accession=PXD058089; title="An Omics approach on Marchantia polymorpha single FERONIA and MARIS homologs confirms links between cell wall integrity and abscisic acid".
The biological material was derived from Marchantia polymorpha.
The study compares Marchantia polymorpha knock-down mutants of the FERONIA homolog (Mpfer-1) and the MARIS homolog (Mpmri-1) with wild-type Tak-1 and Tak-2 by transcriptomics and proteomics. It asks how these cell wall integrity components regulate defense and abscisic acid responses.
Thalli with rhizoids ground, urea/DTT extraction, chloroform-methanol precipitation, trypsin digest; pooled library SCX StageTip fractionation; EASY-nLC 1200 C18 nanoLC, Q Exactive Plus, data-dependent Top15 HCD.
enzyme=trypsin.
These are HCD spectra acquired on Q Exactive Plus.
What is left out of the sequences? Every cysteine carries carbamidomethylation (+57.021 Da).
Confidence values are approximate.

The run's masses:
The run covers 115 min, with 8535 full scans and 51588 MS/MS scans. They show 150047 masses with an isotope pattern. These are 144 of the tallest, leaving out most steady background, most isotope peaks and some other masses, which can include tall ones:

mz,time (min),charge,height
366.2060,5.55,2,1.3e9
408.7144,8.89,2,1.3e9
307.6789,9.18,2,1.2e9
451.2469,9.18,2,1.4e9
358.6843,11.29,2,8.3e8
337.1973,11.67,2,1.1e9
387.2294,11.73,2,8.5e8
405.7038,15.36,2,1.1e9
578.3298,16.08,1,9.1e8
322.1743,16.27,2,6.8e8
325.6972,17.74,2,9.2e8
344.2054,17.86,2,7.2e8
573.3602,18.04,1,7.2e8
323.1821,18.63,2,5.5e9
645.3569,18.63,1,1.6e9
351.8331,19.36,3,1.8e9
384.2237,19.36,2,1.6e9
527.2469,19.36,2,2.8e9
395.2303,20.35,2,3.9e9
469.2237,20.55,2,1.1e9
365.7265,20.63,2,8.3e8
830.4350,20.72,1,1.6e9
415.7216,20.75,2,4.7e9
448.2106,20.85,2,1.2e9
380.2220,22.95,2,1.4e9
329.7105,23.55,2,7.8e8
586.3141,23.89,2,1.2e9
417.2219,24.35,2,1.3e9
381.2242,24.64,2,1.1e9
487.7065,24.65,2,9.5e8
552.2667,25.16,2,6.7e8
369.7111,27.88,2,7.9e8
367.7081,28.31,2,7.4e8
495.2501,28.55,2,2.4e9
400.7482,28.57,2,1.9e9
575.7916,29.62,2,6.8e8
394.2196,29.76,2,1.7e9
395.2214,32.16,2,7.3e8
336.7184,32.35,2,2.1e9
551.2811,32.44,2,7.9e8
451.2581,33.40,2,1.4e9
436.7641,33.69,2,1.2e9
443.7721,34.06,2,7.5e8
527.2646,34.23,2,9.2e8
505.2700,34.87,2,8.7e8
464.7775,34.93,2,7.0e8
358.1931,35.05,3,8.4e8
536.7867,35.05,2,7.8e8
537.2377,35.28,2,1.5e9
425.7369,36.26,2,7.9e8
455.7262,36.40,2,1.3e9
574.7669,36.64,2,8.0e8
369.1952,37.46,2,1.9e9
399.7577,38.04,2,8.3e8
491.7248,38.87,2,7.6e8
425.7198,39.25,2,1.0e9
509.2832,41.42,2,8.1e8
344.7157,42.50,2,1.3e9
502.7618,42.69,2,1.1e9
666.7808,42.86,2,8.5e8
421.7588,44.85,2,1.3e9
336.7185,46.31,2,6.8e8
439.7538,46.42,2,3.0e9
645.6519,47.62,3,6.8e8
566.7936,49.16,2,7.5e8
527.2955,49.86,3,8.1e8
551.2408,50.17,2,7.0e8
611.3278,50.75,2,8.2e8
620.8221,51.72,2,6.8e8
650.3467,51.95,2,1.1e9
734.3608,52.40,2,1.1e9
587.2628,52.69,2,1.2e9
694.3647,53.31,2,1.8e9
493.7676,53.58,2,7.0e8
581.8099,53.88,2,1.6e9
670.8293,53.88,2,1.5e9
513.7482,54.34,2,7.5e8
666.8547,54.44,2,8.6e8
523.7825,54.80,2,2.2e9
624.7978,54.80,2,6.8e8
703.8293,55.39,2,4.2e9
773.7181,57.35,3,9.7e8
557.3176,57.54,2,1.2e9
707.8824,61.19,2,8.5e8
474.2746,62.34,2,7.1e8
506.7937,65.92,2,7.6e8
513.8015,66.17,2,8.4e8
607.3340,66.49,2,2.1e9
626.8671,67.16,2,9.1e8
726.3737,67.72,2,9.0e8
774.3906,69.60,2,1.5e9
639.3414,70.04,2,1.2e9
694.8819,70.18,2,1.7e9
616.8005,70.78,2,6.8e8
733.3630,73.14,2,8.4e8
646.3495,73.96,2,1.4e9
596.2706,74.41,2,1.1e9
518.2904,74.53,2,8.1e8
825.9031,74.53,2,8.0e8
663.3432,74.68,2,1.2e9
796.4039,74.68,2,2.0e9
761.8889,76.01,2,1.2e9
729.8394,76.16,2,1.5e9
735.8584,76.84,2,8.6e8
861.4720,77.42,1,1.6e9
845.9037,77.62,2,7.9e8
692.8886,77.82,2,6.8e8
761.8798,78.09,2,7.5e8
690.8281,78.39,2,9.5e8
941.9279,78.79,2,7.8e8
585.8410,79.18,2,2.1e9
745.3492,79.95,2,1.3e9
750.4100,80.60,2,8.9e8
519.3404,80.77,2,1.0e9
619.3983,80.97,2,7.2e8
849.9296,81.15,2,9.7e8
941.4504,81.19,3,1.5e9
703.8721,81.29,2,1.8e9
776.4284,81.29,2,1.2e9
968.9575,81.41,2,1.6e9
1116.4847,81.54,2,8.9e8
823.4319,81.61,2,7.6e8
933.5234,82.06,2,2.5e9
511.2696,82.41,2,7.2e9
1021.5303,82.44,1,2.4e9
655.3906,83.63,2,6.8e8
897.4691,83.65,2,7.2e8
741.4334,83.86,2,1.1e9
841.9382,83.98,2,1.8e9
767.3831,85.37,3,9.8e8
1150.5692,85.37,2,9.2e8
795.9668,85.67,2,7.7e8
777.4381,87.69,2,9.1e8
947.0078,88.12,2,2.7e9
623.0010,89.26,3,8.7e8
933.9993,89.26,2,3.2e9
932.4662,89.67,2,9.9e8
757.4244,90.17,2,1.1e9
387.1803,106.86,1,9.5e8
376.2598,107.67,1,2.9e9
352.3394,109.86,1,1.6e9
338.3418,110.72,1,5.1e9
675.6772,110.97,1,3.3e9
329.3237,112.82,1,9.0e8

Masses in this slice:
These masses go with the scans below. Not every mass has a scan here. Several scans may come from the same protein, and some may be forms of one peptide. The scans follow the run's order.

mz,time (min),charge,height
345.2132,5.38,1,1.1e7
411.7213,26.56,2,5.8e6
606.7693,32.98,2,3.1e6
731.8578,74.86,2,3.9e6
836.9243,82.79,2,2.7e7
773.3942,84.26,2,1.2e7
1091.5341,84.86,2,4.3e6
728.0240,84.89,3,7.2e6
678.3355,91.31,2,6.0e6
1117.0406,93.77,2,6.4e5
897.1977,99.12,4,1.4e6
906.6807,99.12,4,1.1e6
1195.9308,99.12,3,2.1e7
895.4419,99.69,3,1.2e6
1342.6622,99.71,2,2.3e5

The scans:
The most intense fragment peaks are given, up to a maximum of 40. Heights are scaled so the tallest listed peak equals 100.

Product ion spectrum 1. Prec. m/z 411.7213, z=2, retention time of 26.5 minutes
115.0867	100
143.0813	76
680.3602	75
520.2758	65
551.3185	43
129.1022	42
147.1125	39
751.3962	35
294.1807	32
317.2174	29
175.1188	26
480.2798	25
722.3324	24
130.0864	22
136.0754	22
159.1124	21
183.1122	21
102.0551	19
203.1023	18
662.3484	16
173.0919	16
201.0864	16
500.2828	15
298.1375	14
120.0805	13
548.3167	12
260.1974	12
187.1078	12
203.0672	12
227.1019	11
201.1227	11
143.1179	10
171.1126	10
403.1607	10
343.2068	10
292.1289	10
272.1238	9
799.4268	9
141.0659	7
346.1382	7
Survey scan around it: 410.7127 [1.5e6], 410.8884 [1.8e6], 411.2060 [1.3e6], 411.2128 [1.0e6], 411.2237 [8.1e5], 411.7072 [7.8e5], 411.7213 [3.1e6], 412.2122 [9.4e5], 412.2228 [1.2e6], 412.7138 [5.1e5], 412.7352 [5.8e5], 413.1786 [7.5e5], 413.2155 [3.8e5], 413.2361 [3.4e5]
Annotated peaks: 147.11 y1+; 260.20 y2+; 317.22 y3+; 480.28 y4+; 551.32 y5+; 680.36 y6+; 751.40 y7+; 143.08 b2+; 272.12 b3+; 129.10 y1-H2O+; 130.09 y1-NH3+; 662.35 y6-H2O+; 115.09 a2+; 143.12 internal GL-CO; 171.11 internal GL; 173.09 internal AE-CO; 201.09 internal AE; 292.13 internal AYG; 102.06 Imm-E; 136.08 Imm-Y
Top candidate: AAEAYGLK
Probability correct: 99%
Other candidates: none in contention

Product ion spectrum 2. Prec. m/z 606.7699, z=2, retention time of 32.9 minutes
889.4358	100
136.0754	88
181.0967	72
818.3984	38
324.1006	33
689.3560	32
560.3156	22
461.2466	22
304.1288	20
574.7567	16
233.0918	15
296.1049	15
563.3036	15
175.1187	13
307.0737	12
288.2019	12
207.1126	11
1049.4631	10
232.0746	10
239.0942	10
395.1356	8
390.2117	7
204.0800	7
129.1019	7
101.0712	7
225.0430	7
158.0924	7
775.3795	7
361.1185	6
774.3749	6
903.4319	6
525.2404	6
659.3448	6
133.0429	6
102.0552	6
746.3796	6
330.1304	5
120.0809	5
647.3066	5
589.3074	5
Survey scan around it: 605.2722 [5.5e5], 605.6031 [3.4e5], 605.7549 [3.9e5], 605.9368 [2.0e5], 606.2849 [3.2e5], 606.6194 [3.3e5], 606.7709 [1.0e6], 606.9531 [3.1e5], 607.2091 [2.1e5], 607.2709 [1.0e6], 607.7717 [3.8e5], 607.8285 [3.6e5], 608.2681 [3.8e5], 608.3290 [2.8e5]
Annotated peaks: 175.12 y1+; 390.21 y3+; 461.25 y4+; 560.32 y5+; 689.36 y6+; 818.40 y7+; 889.44 y8+; 1049.46 y9+; 525.24 y9++; 324.10 b2+; 395.14 b3+; 158.09 y1-NH3+; 296.10 a2+; 204.08 internal CA-CO; 232.07 internal CA; 330.13 internal AEE; 361.12 internal CAE; 102.06 Imm-E; 133.04 Imm-C(cam); 136.08 Imm-Y
Top candidate: YCAEEVANTR
Probability correct: 99%
Other candidates: none in contention

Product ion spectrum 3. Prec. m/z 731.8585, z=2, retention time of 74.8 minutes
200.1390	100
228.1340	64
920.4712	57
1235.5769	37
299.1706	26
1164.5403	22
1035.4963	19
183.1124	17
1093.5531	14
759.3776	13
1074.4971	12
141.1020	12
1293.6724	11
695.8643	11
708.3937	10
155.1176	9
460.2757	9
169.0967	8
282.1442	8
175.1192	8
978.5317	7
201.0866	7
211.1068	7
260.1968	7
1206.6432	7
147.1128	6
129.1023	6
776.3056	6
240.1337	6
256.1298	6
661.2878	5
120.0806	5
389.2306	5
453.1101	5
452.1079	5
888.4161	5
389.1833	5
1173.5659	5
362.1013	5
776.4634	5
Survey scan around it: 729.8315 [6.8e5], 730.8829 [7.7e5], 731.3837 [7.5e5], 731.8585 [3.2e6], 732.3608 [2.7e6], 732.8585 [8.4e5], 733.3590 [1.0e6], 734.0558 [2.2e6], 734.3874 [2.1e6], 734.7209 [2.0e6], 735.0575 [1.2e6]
Annotated peaks: 147.11 y1+; 260.20 y2+; 460.28 y4+; 708.39 y6+; 920.47 y8+; 1035.50 y9+; 1164.54 y10+; 1235.58 y11+; 228.13 b2+; 299.17 b3+; 129.10 y1-H2O+; 211.11 b2-NH3+; 282.14 b3-NH3+; 200.14 a2+; 201.09 internal AE; 120.08 Imm-F
Top candidate: NLAEDPDTFAELK
Probability correct: 99%
Other candidates: none in contention

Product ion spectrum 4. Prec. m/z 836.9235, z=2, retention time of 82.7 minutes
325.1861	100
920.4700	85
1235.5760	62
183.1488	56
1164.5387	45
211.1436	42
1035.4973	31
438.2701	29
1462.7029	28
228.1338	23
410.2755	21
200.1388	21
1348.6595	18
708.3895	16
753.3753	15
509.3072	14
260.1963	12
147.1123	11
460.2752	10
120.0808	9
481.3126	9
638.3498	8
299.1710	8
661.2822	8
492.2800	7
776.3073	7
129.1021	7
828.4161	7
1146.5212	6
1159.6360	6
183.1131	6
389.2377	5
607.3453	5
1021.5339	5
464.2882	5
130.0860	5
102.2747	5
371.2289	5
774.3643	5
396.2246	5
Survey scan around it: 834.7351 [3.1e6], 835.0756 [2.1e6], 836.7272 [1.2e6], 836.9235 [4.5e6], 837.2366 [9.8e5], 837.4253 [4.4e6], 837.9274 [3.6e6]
Compared with scan 3, this peptide measures about 210.13 Da heavier. Recurring here: that scan's y1+, y2+, y4+, y6+, y8+, y9+, y10+ and y11+. Moved by the same mass: that scan's b2+ to 438.27 (b4+ here), b3+ to 509.31 (b5+ here).
Annotated peaks: 147.11 y1+; 260.20 y2+; 389.24 y3+; 460.28 y4+; 607.35 y5+; 708.39 y6+; 920.47 y8+; 1035.50 y9+; 1164.54 y10+; 1235.58 y11+; 1348.66 y12+; 1462.70 y13+; 211.14 b2+; 325.19 b3+; 438.27 b4+; 509.31 b5+; 638.35 b6+; 753.38 b7+; 129.10 y1-H2O+; 130.09 y1-NH3+; 371.23 y3-H2O+; 1146.52 y10-H2O+; 492.28 b5-NH3+; 183.15 a2+; 410.28 a4+; 481.31 a5+; 828.42 precursor-NH3++; 200.14 internal LN-CO; 228.13 internal LN; 299.17 internal NLA; 661.28 internal PDTFAE; 120.08 Imm-F
Top candidate: PLNLAEDPDTFAELK
Probability correct: 99%
Other candidates: none in contention

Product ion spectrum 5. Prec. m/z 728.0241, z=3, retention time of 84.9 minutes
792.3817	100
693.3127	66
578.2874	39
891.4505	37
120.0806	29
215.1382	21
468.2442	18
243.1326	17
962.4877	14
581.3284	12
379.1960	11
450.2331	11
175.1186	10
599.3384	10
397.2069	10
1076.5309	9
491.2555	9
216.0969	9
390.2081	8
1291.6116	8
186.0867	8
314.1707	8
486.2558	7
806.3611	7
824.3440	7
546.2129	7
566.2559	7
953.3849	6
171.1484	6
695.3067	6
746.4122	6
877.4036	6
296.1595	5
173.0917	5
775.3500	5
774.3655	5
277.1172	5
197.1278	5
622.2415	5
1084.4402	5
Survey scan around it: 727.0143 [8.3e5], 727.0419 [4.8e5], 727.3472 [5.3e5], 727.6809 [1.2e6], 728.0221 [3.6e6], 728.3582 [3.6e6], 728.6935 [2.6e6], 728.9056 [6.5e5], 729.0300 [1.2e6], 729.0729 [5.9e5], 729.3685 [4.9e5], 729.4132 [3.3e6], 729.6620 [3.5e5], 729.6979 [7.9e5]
Annotated peaks: 175.12 y1+; 390.21 y3+; 491.26 y4+; 578.29 y5+; 693.31 y6+; 792.38 y7+; 891.45 y8+; 962.49 y9+; 1076.53 y10+; 243.13 b2+; 314.17 b3+; 486.26 b5+; 599.34 b6+; 746.41 b7+; 1291.61 b13+; 774.37 y7-H2O+; 775.35 y7-NH3+; 296.16 b3-H2O+; 397.21 b4-H2O+; 468.24 b5-H2O+; 581.33 b6-H2O+; 215.14 a2+; 173.09 internal AT; 186.09 internal AN; 216.10 internal SQ; 120.08 Imm-F
Top candidate: ELATALFSSDANAVVDSTSQR
Probability correct: 99%
Other candidates: none in contention

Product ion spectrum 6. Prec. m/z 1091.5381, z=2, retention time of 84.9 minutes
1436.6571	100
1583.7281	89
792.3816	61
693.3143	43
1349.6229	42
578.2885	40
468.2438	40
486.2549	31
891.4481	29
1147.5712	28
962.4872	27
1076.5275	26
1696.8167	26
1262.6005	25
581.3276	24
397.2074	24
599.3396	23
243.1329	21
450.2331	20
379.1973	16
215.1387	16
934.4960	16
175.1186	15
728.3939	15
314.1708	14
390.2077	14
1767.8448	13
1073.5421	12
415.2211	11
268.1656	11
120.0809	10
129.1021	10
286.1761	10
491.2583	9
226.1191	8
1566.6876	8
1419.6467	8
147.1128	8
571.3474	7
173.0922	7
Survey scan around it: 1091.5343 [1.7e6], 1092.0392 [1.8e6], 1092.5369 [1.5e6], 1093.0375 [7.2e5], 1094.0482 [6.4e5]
The same neutral mass as scan 5, in a different charge state and at about the same time. Shared peaks include that scan's y3+, y4+, y5+, y6+, y7+, y8+, y9+ and y10+.
Annotated peaks: 175.12 y1+; 390.21 y3+; 491.26 y4+; 578.29 y5+; 693.31 y6+; 792.38 y7+; 891.45 y8+; 962.49 y9+; 1076.53 y10+; 1147.57 y11+; 1262.60 y12+; 1349.62 y13+; 1436.66 y14+; 1583.73 y15+; 1696.82 y16+; 1767.84 y17+; 243.13 b2+; 314.17 b3+; 415.22 b4+; 486.25 b5+; 599.34 b6+; 1419.65 y14-NH3+; 1566.69 y15-NH3+; 397.21 b4-H2O+; 468.24 b5-H2O+; 581.33 b6-H2O+; 728.39 b7-H2O+; 215.14 a2+; 286.18 a3+; 571.35 a6+; 173.09 internal AT; 120.08 Imm-F
Top candidate: ELATALFSSDANAVVDSTSQR
Probability correct: 99%
Other candidates: none in contention

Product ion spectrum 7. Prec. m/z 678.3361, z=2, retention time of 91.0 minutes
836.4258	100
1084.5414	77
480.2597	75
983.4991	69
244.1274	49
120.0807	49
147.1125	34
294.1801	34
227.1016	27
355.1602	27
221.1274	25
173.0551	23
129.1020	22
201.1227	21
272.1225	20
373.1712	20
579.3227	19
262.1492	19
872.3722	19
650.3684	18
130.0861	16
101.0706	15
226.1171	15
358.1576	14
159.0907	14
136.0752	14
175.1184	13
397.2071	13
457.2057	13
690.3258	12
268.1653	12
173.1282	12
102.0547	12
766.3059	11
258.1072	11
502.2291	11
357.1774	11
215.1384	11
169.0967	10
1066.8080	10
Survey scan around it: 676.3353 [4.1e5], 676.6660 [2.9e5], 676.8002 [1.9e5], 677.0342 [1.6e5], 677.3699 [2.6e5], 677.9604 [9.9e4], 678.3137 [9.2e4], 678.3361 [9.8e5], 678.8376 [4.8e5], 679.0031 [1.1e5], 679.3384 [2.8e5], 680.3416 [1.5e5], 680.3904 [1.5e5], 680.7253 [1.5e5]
Annotated peaks: 147.11 y1+; 294.18 y2+; 480.26 y3+; 579.32 y4+; 650.37 y5+; 836.43 y7+; 983.50 y8+; 1084.54 y9+; 173.06 b2+; 272.12 b3+; 373.17 b4+; 129.10 y1-H2O+; 130.09 y1-NH3+; 355.16 b4-H2O+; 502.23 b5-H2O+; 244.13 a3+; 173.13 internal VT-CO; 201.12 internal VT; 258.11 internal GEA; 357.18 internal GEAV; 102.05 Imm-E; 120.08 Imm-F; 159.09 Imm-W
Top candidate: N(deam)GVTFGEAVWFK
Probability correct: 98%
Other candidates: none in contention

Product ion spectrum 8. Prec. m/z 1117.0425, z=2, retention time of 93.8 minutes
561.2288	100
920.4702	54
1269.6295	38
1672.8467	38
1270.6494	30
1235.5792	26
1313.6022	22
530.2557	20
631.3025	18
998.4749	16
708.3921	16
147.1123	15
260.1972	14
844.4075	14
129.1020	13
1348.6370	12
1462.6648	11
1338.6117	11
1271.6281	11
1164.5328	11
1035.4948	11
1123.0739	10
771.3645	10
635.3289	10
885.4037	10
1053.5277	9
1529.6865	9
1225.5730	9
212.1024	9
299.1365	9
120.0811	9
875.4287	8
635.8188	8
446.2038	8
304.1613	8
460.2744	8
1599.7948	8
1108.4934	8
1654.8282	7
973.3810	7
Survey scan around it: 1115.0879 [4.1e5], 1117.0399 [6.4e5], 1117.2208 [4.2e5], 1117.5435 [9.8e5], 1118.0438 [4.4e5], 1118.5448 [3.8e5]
Relative to scan 4, this peptide measures about 560.24 Da heavier. Shared peaks include that scan's y2+, y4+, y6+, y8+, y9+, y10+, y11+ and y12+. Moved by the same mass: that scan's b2+ to 771.36 (b8+ here), b3+ to 885.40 (b9+ here), b7+ to 1313.60 (b13+ here).
Annotated peaks: 147.11 y1+; 260.20 y2+; 460.27 y4+; 708.39 y6+; 920.47 y8+; 1035.49 y9+; 1164.53 y10+; 1235.58 y11+; 1348.64 y12+; 1672.85 y15+; 212.10 b3+; 299.14 b4+; 446.20 b5+; 561.23 b6+; 771.36 b8+; 885.40 b9+; 998.47 b10+; 1313.60 b13+; 129.10 y1-H2O+; 1654.83 y15-H2O+; 120.08 Imm-F
Top candidate: PGGSFDPLNLAEDPDTFAELK
Probability correct: 99%
Other candidates: none in contention

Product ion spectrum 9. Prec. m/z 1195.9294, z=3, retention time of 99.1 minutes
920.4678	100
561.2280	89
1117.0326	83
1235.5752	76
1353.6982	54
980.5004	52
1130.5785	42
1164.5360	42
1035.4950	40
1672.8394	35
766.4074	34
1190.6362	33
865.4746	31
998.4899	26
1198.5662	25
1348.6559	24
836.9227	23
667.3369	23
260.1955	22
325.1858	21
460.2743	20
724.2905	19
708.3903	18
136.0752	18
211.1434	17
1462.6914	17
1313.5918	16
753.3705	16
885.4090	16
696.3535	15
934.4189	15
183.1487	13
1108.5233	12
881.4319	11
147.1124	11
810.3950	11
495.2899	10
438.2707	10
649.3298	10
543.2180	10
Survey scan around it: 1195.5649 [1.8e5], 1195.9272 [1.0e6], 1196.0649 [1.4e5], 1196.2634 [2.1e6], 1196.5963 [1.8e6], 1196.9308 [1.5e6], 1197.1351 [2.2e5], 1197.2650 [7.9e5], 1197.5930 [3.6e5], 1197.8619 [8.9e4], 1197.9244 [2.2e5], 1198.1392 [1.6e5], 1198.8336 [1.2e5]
Compared with scan 8, the neutral mass is about 1352.70 Da heavier. Shared peaks include that scan's y4+, y6+, y8+, y9+, y10+, y11+, y12+ and y15+.
Annotated peaks: 147.11 y1+; 260.20 y2+; 460.27 y4+; 708.39 y6+; 920.47 y8+; 1035.50 y9+; 1164.54 y10+; 1235.58 y11+; 1348.66 y12+; 1462.69 y13+; 1672.84 y15+; 836.92 y15++; 1117.03 y21++; 1198.57 y22++; 495.29 b6+; 667.34 b8+; 766.41 b9+; 865.47 b10+; 980.50 b11+; 1190.64 b13+; 1353.70 b14+; 1108.52 y21-NH3++; 649.33 b8-H2O+; 183.15 internal PL-CO; 211.14 internal PL; 325.19 internal PLN; 438.27 internal PLNL; 561.23 internal PGGSFD; 136.08 Imm-Y
Top candidate: VAGGPLGDVVDPIYPGGSFDPLNLAEDPDTFAELK
Probability correct: 99%
Other candidates: none in contention

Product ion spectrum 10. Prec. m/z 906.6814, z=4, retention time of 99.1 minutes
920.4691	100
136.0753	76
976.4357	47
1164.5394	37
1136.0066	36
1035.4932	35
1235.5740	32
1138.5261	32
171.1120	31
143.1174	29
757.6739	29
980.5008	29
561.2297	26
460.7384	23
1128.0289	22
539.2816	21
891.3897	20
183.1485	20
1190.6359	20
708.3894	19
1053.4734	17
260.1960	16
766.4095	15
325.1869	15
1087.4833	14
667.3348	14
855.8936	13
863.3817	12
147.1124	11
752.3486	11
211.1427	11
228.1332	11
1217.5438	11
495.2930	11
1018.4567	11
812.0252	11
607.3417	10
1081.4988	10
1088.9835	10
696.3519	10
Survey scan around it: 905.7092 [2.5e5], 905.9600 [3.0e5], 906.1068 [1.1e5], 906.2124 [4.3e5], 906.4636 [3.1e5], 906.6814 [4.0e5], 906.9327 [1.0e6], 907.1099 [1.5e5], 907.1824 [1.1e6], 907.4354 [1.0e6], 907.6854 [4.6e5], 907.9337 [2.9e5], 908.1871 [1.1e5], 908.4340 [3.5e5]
Compared with scan 9, this peptide measures about 37.93 Da heavier. The peaks in common include scan 9's b13+, y1+, y2+, y6+, y8+, y9+, y10+ and y11+. Moved by the same mass, divided by the ion's charge: scan 9's y21++ to 1136.01, y22++ to 1217.54.
Annotated peaks: 147.11 y1+; 260.20 y2+; 607.34 y5+; 708.39 y6+; 920.47 y8+; 460.74 y8++; 1035.49 y9+; 1164.54 y10+; 1235.57 y11+; 1087.48 y20++; 1136.01 y21++; 1217.54 y22++; 171.11 b2+; 228.13 b3+; 495.29 b6+; 667.33 b8+; 766.41 b9+; 980.50 b11+; 1190.64 b13+; 143.12 a2+; 183.15 internal PL-CO; 211.14 internal PL; 325.19 internal PLN; 136.08 Imm-Y
Top candidate: VAGGPLGDVVDPIYPGGSFDPLNLAEDPDTFAELK with a calcium ion in place of two protons (+37.947 Da); the site is not settled
Probability correct: 90%
Other candidates: none in contention

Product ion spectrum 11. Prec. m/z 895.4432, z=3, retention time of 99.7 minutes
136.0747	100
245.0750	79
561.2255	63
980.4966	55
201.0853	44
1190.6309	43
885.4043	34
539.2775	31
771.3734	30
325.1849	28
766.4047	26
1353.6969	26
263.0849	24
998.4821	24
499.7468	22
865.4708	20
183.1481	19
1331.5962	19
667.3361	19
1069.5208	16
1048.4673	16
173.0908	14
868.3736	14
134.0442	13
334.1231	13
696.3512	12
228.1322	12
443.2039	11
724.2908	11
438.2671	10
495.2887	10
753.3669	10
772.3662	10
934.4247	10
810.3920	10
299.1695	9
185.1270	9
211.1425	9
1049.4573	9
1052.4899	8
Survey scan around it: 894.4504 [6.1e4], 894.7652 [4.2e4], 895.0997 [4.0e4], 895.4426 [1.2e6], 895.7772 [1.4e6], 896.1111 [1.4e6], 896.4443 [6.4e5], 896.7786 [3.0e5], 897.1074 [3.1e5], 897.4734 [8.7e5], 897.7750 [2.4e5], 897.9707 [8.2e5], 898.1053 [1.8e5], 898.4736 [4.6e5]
Against scan 9, this peptide measures about 901.46 Da lighter. Recurring here: that scan's b6+, b8+, b9+, b10+, b11+, b13+ and b14+. Shifted by that mass: scan 9's y10+ to 263.08 (y2+ here), y11+ to 334.12 (y3+ here).
Annotated peaks: 134.04 y1+; 263.08 y2+; 334.12 y3+; 1331.60 y13+; 228.13 b3+; 495.29 b6+; 667.34 b8+; 766.40 b9+; 865.47 b10+; 980.50 b11+; 1190.63 b13+; 1353.70 b14+; 245.08 y2-H2O+; 753.37 y7-H2O+; 173.09 internal AE-CO; 183.15 internal PL-CO; 185.13 internal LA; 201.09 internal AE; 211.14 internal PL; 299.17 internal NLA; 325.18 internal PLN; 438.27 internal PLNL; 561.23 internal PGGSFD; 136.07 Imm-Y
Top candidate: VAGGPLGDVVDPIYPGGSFDPLNLAED
Probability correct: 90%
Other candidates: none in contention

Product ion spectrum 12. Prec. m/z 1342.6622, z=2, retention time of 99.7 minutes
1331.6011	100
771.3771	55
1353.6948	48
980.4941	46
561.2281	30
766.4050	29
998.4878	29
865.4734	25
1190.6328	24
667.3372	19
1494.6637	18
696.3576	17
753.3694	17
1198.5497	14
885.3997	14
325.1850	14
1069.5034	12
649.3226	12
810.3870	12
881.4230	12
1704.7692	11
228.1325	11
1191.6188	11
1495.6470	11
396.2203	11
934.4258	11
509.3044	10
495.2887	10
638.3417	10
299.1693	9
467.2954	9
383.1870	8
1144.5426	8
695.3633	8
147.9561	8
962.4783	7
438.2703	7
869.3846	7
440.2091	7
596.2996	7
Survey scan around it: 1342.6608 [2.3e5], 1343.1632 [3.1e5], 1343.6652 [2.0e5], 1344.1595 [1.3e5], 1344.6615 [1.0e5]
The same neutral mass as scan 11, at another charge and at about the same time. Shared peaks include that scan's b6+, b8+, b9+, b10+, b11+, b13+, b14+ and y13+.
Annotated peaks: 771.38 y7+; 1331.60 y13+; 1494.66 y14+; 228.13 b3+; 495.29 b6+; 667.34 b8+; 766.41 b9+; 865.47 b10+; 980.49 b11+; 1190.63 b13+; 1353.69 b14+; 753.37 y7-H2O+; 869.38 y8-NH3+; 649.32 b8-H2O+; 962.48 b11-H2O+; 467.30 a6+; 299.17 internal NLA; 325.19 internal PLN; 383.19 internal PLGD; 438.27 internal PLNL; 440.21 internal DPLN; 509.30 internal PLNLA; 561.23 internal PGGSFD; 638.34 internal PLNLAE
Top candidate: VAGGPLGDVVDPIYPGGSFDPLNLAED
Probability correct: 90%
Other candidates: none in contention

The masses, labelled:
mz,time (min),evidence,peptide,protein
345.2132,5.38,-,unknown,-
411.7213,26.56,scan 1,AAEAYGLK,Conserved oligomeric Golgi complex subunit 6 (A0A176VJL8)
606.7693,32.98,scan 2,YCAEEVANTR,Conserved oligomeric Golgi complex subunit 6 (A0A176VJL8)
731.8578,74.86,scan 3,NLAEDPDTFAELK,"Chlorophyll a-b binding protein, chloroplastic (A0A176WAT8)"
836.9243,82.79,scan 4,PLNLAEDPDTFAELK,"Chlorophyll a-b binding protein, chloroplastic (A0A176WAT8)"
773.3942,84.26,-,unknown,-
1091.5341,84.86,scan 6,ELATALFSSDANAVVDSTSQR,Conserved oligomeric Golgi complex subunit 6 (A0A176VJL8)
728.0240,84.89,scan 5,ELATALFSSDANAVVDSTSQR,Conserved oligomeric Golgi complex subunit 6 (A0A176VJL8)
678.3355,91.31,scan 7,N(deam)GVTFGEAVWFK,"Chlorophyll a-b binding protein, chloroplastic (A0A176WAT8)"
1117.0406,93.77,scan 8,PGGSFDPLNLAEDPDTFAELK,"Chlorophyll a-b binding protein, chloroplastic (A0A176WAT8)"
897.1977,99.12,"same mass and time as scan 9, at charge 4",VAGGPLGDVVDPIYPGGSFDPLNLAEDPDTFAELK,"Chlorophyll a-b binding protein, chloroplastic (A0A176WAT8)"
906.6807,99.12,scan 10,VAGGPLGDVVDPIYPGGSFDPLNLAEDPDTFAELK with a calcium ion in place of two protons (+37.947 Da) (unlocalised),"Chlorophyll a-b binding protein, chloroplastic (A0A176WAT8)"
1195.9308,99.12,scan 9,VAGGPLGDVVDPIYPGGSFDPLNLAEDPDTFAELK,"Chlorophyll a-b binding protein, chloroplastic (A0A176WAT8)"
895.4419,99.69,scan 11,VAGGPLGDVVDPIYPGGSFDPLNLAED,"Chlorophyll a-b binding protein, chloroplastic (A0A176WAT8)"
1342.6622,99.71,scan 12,VAGGPLGDVVDPIYPGGSFDPLNLAED,"Chlorophyll a-b binding protein, chloroplastic (A0A176WAT8)"

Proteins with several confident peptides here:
- Scans 1, 2, 5 and 6: 3 peptides of Conserved oligomeric Golgi complex subunit 6 (AXG93_3873s1100, A0A176VJL8). These scans cover residues 235-244, 295-315 and 490-497 of its 719 residues.
- Scans 3, 4, 7, 8, 9, 10, 11 and 12: 6 peptides of Chlorophyll a-b binding protein, chloroplastic (AXG93_1527s1090, A0A176WAT8). These scans cover residues 121-132 and 176-210 of its 265 residues.